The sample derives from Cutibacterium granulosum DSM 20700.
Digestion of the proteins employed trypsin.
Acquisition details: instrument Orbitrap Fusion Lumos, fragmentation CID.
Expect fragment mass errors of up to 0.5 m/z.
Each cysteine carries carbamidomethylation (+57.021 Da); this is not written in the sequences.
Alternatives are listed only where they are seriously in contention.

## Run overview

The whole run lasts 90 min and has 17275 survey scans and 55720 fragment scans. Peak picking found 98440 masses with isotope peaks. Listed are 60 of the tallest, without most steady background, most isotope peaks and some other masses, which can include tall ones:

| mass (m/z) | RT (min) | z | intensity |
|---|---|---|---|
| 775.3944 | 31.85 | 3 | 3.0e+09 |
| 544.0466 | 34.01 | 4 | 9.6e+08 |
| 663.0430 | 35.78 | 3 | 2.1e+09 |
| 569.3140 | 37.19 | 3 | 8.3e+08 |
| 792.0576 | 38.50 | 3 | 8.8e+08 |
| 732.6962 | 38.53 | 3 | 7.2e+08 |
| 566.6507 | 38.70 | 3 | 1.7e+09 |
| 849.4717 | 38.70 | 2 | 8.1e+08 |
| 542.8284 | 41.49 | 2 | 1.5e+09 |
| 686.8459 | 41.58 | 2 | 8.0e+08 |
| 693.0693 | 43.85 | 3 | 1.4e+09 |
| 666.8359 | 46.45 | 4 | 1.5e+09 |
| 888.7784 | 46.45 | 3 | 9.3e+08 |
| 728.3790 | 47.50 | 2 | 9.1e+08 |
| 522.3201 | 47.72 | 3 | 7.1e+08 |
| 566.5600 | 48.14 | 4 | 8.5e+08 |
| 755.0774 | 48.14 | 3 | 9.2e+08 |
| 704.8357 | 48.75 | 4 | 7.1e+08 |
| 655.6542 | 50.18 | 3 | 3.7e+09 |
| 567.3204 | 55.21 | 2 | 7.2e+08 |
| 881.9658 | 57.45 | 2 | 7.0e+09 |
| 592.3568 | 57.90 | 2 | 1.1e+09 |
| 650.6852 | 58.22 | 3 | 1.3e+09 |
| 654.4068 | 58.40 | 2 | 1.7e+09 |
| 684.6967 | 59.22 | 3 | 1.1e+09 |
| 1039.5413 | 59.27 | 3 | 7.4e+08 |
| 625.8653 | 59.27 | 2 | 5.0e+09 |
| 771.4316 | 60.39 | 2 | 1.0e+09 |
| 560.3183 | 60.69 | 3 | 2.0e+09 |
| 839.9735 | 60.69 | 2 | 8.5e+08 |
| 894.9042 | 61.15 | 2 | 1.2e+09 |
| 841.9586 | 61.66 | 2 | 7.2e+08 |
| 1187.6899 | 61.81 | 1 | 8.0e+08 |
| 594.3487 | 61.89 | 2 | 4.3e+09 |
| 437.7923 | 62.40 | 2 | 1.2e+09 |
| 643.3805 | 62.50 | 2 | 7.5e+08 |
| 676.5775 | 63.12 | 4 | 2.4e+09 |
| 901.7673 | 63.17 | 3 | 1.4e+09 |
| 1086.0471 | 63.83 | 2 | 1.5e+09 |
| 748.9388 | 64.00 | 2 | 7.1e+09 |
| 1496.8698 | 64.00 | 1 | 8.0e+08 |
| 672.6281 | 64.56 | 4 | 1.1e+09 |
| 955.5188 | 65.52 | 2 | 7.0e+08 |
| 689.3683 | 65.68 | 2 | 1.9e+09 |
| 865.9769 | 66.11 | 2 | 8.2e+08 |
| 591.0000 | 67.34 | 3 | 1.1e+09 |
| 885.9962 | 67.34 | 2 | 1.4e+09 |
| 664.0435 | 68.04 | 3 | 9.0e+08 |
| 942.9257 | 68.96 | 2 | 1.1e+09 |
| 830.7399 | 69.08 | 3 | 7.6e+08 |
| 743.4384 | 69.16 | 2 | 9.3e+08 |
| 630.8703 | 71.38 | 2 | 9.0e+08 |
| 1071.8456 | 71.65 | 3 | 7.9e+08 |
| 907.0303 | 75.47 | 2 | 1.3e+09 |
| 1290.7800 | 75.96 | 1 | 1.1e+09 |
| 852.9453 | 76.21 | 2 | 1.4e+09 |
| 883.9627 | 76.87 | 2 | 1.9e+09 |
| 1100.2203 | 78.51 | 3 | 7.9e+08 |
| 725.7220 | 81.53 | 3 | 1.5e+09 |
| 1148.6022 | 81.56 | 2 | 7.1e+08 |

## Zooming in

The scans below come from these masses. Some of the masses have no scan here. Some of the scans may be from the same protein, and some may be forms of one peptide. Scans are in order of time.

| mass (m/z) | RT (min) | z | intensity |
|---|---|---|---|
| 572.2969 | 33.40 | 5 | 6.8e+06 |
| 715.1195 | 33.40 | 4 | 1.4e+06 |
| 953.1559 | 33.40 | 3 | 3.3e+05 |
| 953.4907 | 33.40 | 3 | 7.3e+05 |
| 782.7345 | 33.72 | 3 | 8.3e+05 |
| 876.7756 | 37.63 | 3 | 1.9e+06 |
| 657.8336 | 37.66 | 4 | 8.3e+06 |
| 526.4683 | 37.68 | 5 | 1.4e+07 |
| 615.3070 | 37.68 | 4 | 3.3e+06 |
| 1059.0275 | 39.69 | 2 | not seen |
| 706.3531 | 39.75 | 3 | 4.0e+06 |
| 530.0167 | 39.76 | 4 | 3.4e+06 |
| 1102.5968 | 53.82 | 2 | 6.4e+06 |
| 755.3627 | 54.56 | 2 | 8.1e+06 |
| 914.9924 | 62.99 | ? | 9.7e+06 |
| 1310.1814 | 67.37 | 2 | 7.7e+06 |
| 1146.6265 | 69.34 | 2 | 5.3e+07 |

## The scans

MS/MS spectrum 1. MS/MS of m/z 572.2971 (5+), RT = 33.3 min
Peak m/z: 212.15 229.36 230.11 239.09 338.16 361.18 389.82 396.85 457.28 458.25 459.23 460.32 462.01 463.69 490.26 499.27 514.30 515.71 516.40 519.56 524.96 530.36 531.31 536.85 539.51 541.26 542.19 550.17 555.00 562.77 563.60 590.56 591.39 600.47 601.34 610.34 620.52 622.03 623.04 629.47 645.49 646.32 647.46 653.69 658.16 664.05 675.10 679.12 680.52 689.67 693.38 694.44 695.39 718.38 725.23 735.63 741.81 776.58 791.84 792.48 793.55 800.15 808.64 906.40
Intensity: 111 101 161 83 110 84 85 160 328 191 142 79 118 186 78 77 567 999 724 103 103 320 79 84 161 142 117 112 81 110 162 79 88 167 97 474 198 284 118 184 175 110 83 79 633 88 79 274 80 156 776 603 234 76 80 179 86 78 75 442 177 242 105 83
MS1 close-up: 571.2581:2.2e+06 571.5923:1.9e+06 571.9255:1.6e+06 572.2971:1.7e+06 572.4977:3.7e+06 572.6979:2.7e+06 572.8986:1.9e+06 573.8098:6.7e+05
Candidate: TKGLTGQHVDTLHLNPDTHVYAFHR
Chance of being right: 90%
Lower-ranked matches: none
Source protein: 1,4-alpha-glucan branching enzyme (L860_03690, A0A9X5R455)
Annotated peaks:
* 212.15 = b2-H2O+
* 230.11 = b2+
* 462.01 = b9++
* 515.71 = y8++
* 519.56 = b10++
* 530.36 = y4+
* 531.31 = y4+ isotope
* 610.34 = b17+++
* 622.03 = y10++
* 679.12 = y11++ or y17+++
* 693.38 = y5+
* 735.63 = y12++
* 792.48 = y6+
* 793.55 = y6+ isotope
* 808.64 = b15++

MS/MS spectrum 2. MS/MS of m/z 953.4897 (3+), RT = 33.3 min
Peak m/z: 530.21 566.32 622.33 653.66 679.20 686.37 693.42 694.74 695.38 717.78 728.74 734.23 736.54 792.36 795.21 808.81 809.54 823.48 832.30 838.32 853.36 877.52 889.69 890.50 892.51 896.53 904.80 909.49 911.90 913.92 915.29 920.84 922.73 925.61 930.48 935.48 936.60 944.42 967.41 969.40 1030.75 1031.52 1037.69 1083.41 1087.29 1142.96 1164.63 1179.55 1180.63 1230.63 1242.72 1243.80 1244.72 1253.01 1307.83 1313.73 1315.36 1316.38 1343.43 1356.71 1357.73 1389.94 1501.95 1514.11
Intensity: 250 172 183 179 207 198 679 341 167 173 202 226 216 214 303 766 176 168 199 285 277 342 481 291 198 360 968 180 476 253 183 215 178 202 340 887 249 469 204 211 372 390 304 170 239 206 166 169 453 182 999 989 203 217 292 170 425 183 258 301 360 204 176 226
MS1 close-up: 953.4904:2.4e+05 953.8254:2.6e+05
Candidate: TKGLTGQHVDTLHLN[Deamidated]PDTHVYAFHR
Chance of being right: 55%
Lower-ranked matches: none of these (confidence 45%)
Source protein: 1,4-alpha-glucan branching enzyme (L860_03690, A0A9X5R455), if the peptide is right
Annotated peaks:
* 693.42 = y5+
* 694.74 = b13++
* 808.81 = b15++
* 823.48 = b8+
* 877.52 = y23+++
* 911.90 = y15++
* 915.29 = b17++
* 922.73 = b9+
* 969.40 = y16++
* 1030.75 = y8+
* 1037.69 = b10+
* 1087.29 = y18++
* 1179.55 = y20++
* 1242.72 = y10+
* 1315.36 = y23++
* 1357.73 = y11+
* 1501.95 = b14+

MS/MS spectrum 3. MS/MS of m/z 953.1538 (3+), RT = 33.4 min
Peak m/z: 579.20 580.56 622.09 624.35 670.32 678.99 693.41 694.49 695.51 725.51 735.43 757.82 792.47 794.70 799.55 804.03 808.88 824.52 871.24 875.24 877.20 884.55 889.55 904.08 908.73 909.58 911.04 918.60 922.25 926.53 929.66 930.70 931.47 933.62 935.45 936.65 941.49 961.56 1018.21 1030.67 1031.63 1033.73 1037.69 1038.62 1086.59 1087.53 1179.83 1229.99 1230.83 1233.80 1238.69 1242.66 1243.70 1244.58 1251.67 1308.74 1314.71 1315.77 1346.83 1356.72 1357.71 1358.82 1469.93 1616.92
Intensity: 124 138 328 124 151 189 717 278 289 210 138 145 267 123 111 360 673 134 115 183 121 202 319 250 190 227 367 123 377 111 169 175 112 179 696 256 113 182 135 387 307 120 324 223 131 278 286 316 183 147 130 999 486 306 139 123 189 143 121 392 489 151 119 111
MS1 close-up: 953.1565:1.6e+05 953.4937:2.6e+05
Same neutral mass as scan 1, at another charge and at about the same time. Shared peaks include scan 1's b15++, y5+, y6+, y10++ and y12++.
Candidate: TKGLTGQHVDTLHLNPDTHVYAFHR
Chance of being right: 99%
Lower-ranked matches: none
Source protein: 1,4-alpha-glucan branching enzyme (L860_03690, A0A9X5R455)
Annotated peaks:
* 622.09 = y10++
* 693.41 = y5+
* 694.49 = y5+ isotope
* 735.43 = y12++
* 792.47 = y6+
* 799.55 = b15-H2O++
* 804.03 = y13++
* 808.88 = b15++
* 911.04 = y15++
* 929.66 = y7+
* 1018.21 = y17++
* 1030.67 = y8+
* 1031.63 = y8+ isotope
* 1033.73 = b19++
* 1037.69 = b10+
* 1038.62 = b10+ isotope
* 1086.59 = y18++
* 1229.99 = y21++
* 1242.66 = y10+
* 1243.70 = y10+ isotope
* 1251.67 = b12+
* 1314.71 = y23++
* 1356.72 = y11+
* 1469.93 = y12+

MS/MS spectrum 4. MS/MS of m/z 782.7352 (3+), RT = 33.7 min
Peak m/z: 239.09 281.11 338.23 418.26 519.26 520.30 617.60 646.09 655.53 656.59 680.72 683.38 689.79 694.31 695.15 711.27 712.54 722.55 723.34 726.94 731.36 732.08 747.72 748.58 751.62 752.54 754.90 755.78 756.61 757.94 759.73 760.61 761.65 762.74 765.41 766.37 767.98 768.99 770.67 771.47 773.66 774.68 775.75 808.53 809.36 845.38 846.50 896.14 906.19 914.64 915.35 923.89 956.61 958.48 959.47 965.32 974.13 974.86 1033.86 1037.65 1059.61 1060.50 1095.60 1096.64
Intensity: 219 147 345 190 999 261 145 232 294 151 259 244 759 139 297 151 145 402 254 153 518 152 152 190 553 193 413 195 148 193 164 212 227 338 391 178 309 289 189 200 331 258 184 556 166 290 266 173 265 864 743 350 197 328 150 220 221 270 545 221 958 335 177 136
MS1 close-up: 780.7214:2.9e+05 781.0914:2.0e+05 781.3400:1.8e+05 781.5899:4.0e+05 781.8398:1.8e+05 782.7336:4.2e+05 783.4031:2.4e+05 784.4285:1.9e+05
Relative to scan 3, this peptide measures about 511.26 Da lighter. Recurring here: scan 3's b10+, b15++ and b19++. Moved by the same mass: that scan's y6+ to 281.11 (y2+ here), y7+ to 418.26 (y3+ here), y8+ to 519.26 (y4+ here), y10+ to 731.36 (y6+ here), y11+ to 845.38 (y7+ here).
Candidate: TKGLTGQHVDTLHLNPDTHVY
Chance of being right: 99%
Lower-ranked matches: none
Source protein: 1,4-alpha-glucan branching enzyme (L860_03690, A0A9X5R455)
Annotated peaks:
* 281.11 = y2+
* 418.26 = y3+
* 519.26 = y4+
* 520.30 = y4+ isotope
* 655.53 = y11++
* 695.15 = b13++
* 722.55 = b20+++
* 731.36 = y6+
* 751.62 = b14++
* 762.74 = y13++
* 808.53 = b15++
* 845.38 = y7+
* 914.64 = b17++
* 923.89 = y16++
* 958.48 = y8+
* 959.47 = y8+ isotope
* 965.32 = b18++ or y17-H2O++
* 974.13 = y17++
* 1033.86 = b19++
* 1037.65 = b10+
* 1095.60 = y9+
* 1096.64 = y9+ isotope

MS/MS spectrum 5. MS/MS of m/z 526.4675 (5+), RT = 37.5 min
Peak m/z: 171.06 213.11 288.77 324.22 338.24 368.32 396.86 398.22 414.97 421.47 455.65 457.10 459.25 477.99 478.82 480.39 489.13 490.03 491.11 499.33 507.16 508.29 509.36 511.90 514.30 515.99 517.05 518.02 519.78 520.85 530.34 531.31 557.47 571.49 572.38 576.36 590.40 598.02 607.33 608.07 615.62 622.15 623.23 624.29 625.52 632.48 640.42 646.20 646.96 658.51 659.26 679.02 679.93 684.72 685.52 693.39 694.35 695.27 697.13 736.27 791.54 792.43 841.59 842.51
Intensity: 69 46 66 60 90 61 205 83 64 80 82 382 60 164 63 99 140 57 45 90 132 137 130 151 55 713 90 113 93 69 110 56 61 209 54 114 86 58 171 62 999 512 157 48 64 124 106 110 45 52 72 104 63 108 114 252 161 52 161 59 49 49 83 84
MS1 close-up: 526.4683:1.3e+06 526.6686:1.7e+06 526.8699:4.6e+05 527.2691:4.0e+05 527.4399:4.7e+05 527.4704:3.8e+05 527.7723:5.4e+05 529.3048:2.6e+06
Relative to scan 1, this peptide measures about 229.15 Da lighter. Recurring here: scan 1's y4+, y6+, y8++ and y10++.
Candidate: GLTGQHVDTLHLNPDTHVYAFHR
Chance of being right: 99%
Lower-ranked matches: none
Source protein: 1,4-alpha-glucan branching enzyme (L860_03690, A0A9X5R455)
Annotated peaks:
* 171.06 = b2+
* 396.86 = y6++
* 457.10 = b5+
* 459.25 = y3+
* 511.90 = b10++
* 515.99 = y8++
* 530.34 = y4+
* 571.49 = b11-H2O++
* 576.36 = b6-H2O+
* 622.15 = y10++
* 646.20 = y16+++ or b18+++
* 679.02 = y11++
* 693.39 = y5+ or b7+
* 792.43 = y6+
* 841.59 = b16-H2O++

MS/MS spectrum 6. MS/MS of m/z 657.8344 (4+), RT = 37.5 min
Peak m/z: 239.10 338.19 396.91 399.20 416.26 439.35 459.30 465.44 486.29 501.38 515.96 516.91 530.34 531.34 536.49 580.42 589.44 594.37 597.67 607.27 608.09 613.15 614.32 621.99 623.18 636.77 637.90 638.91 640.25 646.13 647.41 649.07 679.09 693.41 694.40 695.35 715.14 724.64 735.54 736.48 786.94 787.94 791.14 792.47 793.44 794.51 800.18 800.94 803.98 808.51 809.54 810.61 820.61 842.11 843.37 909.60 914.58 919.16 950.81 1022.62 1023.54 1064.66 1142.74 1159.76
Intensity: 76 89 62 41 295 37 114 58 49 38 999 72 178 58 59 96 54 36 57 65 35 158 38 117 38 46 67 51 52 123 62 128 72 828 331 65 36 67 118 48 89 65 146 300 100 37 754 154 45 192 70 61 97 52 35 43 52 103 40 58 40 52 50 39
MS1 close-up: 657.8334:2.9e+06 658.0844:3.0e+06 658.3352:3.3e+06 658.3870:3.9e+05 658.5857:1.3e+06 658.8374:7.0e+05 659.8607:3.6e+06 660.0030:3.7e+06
Same neutral mass as scan 5, in a different charge state and at about the same time. The peaks in common include scan 5's y3+, y4+, y6+, y8++ and y10++.
Candidate: GLTGQHVDTLHLNPDTHVYAFHR
Chance of being right: 99%
Lower-ranked matches: none
Source protein: 1,4-alpha-glucan branching enzyme (L860_03690, A0A9X5R455)
Annotated peaks:
* 439.35 = b5-H2O+
* 459.30 = y3+
* 465.44 = y7++
* 515.96 = y8++
* 530.34 = y4+
* 531.34 = y4+ isotope
* 580.42 = b11++
* 594.37 = b6+
* 613.15 = b17+++
* 621.99 = y10++
* 646.13 = y16+++ or b18+++
* 693.41 = y5+ or b7+
* 735.54 = y12++
* 791.14 = b15-H2O++
* 792.47 = y6+
* 793.44 = y6+ isotope
* 800.18 = b15++
* 803.98 = y13++
* 808.51 = b8+
* 809.54 = b8+ isotope
* 909.60 = b9+
* 919.16 = b17++
* 1022.62 = b10+
* 1023.54 = b10+ isotope

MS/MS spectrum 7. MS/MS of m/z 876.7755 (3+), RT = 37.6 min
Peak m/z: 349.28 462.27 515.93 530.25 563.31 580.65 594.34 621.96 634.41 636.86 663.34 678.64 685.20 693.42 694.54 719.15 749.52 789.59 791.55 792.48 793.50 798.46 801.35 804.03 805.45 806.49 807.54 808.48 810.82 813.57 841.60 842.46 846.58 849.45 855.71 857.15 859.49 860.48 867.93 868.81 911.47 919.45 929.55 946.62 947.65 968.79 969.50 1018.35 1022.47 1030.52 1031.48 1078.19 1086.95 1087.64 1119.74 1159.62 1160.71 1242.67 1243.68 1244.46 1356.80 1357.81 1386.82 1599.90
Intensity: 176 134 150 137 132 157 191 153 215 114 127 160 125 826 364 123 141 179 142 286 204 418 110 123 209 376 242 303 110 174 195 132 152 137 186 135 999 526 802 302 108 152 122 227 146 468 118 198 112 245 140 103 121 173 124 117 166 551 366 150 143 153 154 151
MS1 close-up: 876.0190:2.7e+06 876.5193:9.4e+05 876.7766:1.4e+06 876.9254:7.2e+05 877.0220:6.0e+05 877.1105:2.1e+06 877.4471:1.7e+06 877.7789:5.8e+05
The same neutral mass as scan 5, at another charge and at about the same time. Recurring here: that scan's y4+, y6+, y8++ and y10++.
Candidate: GLTGQHVDTLHLNPDTHVYAFHR
Chance of being right: 99%
Lower-ranked matches: none
Source protein: 1,4-alpha-glucan branching enzyme (L860_03690, A0A9X5R455)
Annotated peaks:
* 515.93 = y8++
* 530.25 = y4+
* 580.65 = b11++
* 594.34 = b6+
* 621.96 = y10++
* 636.86 = b12++
* 693.42 = y5+ or b7+
* 792.48 = y6+
* 804.03 = y13++
* 808.48 = b8+
* 841.60 = b16-H2O++
* 919.45 = b17++
* 929.55 = y7+
* 968.79 = b18++ or y16++
* 1018.35 = y17++
* 1022.47 = b10+
* 1030.52 = y8+
* 1031.48 = y8+ isotope
* 1086.95 = y18++
* 1159.62 = b11+
* 1242.67 = y10+
* 1243.68 = y10+ isotope
* 1356.80 = y11+
* 1386.82 = b13+

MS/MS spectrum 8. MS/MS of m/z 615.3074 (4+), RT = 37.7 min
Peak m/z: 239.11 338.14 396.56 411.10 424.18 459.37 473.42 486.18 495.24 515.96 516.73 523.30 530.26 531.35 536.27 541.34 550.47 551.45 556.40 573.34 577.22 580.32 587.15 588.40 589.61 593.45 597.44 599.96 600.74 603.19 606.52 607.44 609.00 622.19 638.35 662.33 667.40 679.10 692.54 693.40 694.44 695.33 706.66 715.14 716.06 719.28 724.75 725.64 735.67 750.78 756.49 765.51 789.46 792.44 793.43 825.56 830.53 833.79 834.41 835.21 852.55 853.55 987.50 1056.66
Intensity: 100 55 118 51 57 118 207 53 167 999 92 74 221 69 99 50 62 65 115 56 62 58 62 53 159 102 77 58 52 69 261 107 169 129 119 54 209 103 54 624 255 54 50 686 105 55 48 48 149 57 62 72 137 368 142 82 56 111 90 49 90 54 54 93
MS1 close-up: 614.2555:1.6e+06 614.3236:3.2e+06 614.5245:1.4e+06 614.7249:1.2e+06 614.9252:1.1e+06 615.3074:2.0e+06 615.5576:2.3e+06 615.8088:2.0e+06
Relative to scan 5, this peptide measures about 170.10 Da lighter. The two peak together, so the shorter may have broken off the longer in the ion source. The peaks in common include that scan's y3+, y4+, y6+, y8++ and y10++.
Candidate: TGQHVDTLHLNPDTHVYAFHR
Chance of being right: 99%
Lower-ranked matches: none
Source protein: 1,4-alpha-glucan branching enzyme (L860_03690, A0A9X5R455)
Annotated peaks:
* 424.18 = b4+
* 459.37 = y3+
* 495.24 = b9++ or a5+
* 515.96 = y8++
* 523.30 = b5+
* 530.26 = y4+
* 531.35 = y4+ isotope
* 556.40 = b15+++
* 589.61 = b16+++
* 609.00 = b11++
* 622.19 = y10++
* 638.35 = b6+
* 667.40 = b18+++
* 679.10 = y11++ or y17+++
* 693.40 = y5+
* 694.44 = y5+ isotope
* 715.14 = b13++
* 735.67 = y12++
* 765.51 = b14++
* 792.44 = y6+
* 793.43 = y6+ isotope
* 852.55 = b8+
* 853.55 = b8+ isotope

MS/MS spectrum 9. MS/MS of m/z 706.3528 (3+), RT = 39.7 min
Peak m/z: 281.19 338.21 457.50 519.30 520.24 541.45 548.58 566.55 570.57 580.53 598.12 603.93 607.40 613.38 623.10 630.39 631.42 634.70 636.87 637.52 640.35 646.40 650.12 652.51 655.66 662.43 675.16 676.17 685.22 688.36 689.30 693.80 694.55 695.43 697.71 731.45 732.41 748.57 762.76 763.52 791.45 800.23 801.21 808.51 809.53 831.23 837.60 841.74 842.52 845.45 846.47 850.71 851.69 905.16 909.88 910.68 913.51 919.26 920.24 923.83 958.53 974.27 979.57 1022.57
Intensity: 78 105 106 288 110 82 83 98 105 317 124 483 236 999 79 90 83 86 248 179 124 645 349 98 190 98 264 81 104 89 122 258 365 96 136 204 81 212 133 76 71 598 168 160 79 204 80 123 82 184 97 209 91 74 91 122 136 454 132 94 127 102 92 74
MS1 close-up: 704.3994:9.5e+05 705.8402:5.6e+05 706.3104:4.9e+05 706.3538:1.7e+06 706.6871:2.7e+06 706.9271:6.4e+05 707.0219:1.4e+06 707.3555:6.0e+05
Against scan 4, this peptide measures about 229.15 Da lighter. The peaks in common include that scan's y4+, y6+, y7+, y8+, y11++, y13++, y16++ and y17++. Moved by the same mass, divided by the ion's charge: that scan's b10+ to 808.51 (b8+ here), b13++ to 580.53 (b11++ here), b14++ to 636.87 (b12++ here), b17++ to 800.23 (b15++ here), b19++ to 919.26 (b17++ here).
Candidate: GLTGQHVDTLHLNPDTHVY
Chance of being right: 99%
Lower-ranked matches: none
Source protein: 1,4-alpha-glucan branching enzyme (L860_03690, A0A9X5R455)
Annotated peaks:
* 281.19 = y2+
* 519.30 = y4+
* 520.24 = y4+ isotope
* 548.58 = y9++
* 580.53 = b11++
* 613.38 = b17+++
* 636.87 = b12++
* 646.40 = b18+++ or y11-H2O++
* 650.12 = y17+++
* 655.66 = y11++
* 731.45 = y6+
* 732.41 = y6+ isotope
* 762.76 = y13++
* 800.23 = b15++
* 808.51 = b8+
* 809.53 = b8+ isotope
* 831.23 = y14++
* 845.45 = y7+
* 846.47 = y7+ isotope
* 850.71 = b16++
* 919.26 = b17++
* 923.83 = y16++
* 958.53 = y8+
* 974.27 = y17++
* 1022.57 = b10+

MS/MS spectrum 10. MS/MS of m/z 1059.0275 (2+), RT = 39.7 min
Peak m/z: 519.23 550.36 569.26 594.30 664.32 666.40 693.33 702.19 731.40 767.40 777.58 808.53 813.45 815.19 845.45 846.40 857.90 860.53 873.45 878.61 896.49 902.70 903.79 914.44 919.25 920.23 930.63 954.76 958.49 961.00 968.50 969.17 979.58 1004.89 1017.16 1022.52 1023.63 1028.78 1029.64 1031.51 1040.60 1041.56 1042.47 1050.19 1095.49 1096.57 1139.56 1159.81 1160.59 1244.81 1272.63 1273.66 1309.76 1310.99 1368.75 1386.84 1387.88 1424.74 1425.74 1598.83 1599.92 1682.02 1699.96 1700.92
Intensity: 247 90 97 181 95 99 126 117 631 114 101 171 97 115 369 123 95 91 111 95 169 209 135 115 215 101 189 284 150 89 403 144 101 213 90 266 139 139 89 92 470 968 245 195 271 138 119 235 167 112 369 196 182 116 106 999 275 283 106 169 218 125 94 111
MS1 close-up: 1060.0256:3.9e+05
The same neutral mass as scan 9, in a different charge state and at about the same time. Recurring here: that scan's b8+, b10+, y4+, y6+, y7+ and y8+.
Candidate: GLTGQHVDTLHLNPDTHVY
Chance of being right: 99%
Lower-ranked matches: none
Source protein: 1,4-alpha-glucan branching enzyme (L860_03690, A0A9X5R455)
Annotated peaks:
* 519.23 = y4+
* 594.30 = b6+
* 693.33 = b7+
* 731.40 = y6+
* 808.53 = b8+
* 845.45 = y7+
* 846.40 = y7+ isotope
* 958.49 = y8+
* 968.50 = b18++
* 1022.52 = b10+
* 1023.63 = b10+ isotope
* 1050.19 = precursor-H2O++
* 1095.49 = y9+
* 1096.57 = y9+ isotope
* 1159.81 = b11+
* 1272.63 = b12+
* 1273.66 = b12+ isotope
* 1309.76 = y11+
* 1368.75 = b13-H2O+
* 1386.84 = b13+
* 1387.88 = b13+ isotope
* 1424.74 = y12+
* 1425.74 = y12+ isotope
* 1598.83 = b15+
* 1682.02 = b16-H2O+
* 1699.96 = b16+
* 1700.92 = b16+ isotope

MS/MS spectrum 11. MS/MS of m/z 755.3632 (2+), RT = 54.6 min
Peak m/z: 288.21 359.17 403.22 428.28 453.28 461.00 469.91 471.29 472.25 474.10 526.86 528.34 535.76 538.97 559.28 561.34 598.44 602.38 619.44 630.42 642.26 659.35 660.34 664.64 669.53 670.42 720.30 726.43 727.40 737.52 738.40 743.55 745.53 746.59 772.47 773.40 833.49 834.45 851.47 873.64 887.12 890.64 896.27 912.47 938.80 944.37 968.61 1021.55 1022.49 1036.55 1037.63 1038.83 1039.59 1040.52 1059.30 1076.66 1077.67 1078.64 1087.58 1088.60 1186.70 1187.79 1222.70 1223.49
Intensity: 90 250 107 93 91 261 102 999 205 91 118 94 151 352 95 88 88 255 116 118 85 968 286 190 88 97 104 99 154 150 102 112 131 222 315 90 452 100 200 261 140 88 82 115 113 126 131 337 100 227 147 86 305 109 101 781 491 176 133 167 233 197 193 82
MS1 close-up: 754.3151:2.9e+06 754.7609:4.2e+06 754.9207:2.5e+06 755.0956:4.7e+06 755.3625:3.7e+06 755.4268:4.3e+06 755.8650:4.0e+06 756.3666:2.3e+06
Candidate: TWGEYTIGMPAAGR
Chance of being right: 99%
Lower-ranked matches: none
Source protein: 1,4-alpha-glucan branching enzyme (L860_03690, A0A9X5R455)
Annotated peaks:
* 288.21 = b2+
* 453.28 = y5-H2O+
* 471.29 = y5+
* 472.25 = y5+ isotope
* 602.38 = y6+
* 659.35 = y7+
* 660.34 = y7+ isotope
* 720.30 = b6-H2O+
* 738.40 = b6+
* 746.59 = precursor-H2O++
* 772.47 = y8+
* 773.40 = y8+ isotope
* 833.49 = b7-H2O+
* 834.45 = b7-H2O+ isotope
* 851.47 = b7+
* 873.64 = y9+
* 1021.55 = b9-H2O+
* 1022.49 = b9-H2O+ isotope
* 1036.55 = y10+
* 1037.63 = y10+ isotope
* 1039.59 = b9+
* 1040.52 = b9+ isotope
* 1222.70 = y12+

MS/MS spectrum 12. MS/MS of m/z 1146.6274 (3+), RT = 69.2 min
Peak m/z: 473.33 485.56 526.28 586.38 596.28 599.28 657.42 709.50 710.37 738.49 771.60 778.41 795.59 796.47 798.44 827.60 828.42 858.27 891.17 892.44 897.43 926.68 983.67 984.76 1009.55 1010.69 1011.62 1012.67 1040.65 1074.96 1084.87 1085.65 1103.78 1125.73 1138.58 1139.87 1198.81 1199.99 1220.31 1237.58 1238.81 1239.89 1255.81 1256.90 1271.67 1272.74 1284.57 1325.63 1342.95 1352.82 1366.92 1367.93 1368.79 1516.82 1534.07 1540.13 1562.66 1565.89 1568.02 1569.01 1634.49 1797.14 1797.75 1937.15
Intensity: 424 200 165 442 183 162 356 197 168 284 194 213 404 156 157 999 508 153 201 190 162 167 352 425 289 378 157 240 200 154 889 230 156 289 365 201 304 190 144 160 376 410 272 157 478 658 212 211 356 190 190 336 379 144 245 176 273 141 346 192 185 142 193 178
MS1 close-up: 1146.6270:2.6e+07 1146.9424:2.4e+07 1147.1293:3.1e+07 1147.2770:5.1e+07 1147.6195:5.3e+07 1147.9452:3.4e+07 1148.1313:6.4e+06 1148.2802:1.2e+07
Candidate: unassigned

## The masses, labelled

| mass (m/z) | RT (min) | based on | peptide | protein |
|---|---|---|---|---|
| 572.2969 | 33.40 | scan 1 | TKGLTGQHVDTLHLNPDTHVYAFHR | 1,4-alpha-glucan branching enzyme (A0A9X5R455) |
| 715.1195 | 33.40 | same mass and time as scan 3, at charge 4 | TKGLTGQHVDTLHLNPDTHVYAFHR | 1,4-alpha-glucan branching enzyme (A0A9X5R455) |
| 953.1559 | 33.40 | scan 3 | TKGLTGQHVDTLHLNPDTHVYAFHR | 1,4-alpha-glucan branching enzyme (A0A9X5R455) |
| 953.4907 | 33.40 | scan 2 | TKGLTGQHVDTLHLN[Deamidated]PDTHVYAFHR (uncertain) | 1,4-alpha-glucan branching enzyme (A0A9X5R455), if the peptide is right |
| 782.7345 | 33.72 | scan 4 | TKGLTGQHVDTLHLNPDTHVY | 1,4-alpha-glucan branching enzyme (A0A9X5R455) |
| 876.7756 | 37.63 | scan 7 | GLTGQHVDTLHLNPDTHVYAFHR | 1,4-alpha-glucan branching enzyme (A0A9X5R455) |
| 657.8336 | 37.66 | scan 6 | GLTGQHVDTLHLNPDTHVYAFHR | 1,4-alpha-glucan branching enzyme (A0A9X5R455) |
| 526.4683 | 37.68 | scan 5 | GLTGQHVDTLHLNPDTHVYAFHR | 1,4-alpha-glucan branching enzyme (A0A9X5R455) |
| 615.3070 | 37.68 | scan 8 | TGQHVDTLHLNPDTHVYAFHR | 1,4-alpha-glucan branching enzyme (A0A9X5R455) |
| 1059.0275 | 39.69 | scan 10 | GLTGQHVDTLHLNPDTHVY | 1,4-alpha-glucan branching enzyme (A0A9X5R455) |
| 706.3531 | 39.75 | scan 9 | GLTGQHVDTLHLNPDTHVY | 1,4-alpha-glucan branching enzyme (A0A9X5R455) |
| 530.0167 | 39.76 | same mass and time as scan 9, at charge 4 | GLTGQHVDTLHLNPDTHVY | 1,4-alpha-glucan branching enzyme (A0A9X5R455) |
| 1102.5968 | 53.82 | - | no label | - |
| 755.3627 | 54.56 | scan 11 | TWGEYTIGMPAAGR | 1,4-alpha-glucan branching enzyme (A0A9X5R455) |
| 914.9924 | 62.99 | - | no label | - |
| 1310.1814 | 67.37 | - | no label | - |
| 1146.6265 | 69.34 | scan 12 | no label | - |

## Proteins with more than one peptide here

- Scans 1, 3, 4, 5, 6, 7, 8, 9, 10 and 11: 6 peptides of 1,4-alpha-glucan branching enzyme (L860_03690, A0A9X5R455). These scans cover residues 520-544 and 564-577 of its 631 residues. Scan 2 may belong here too.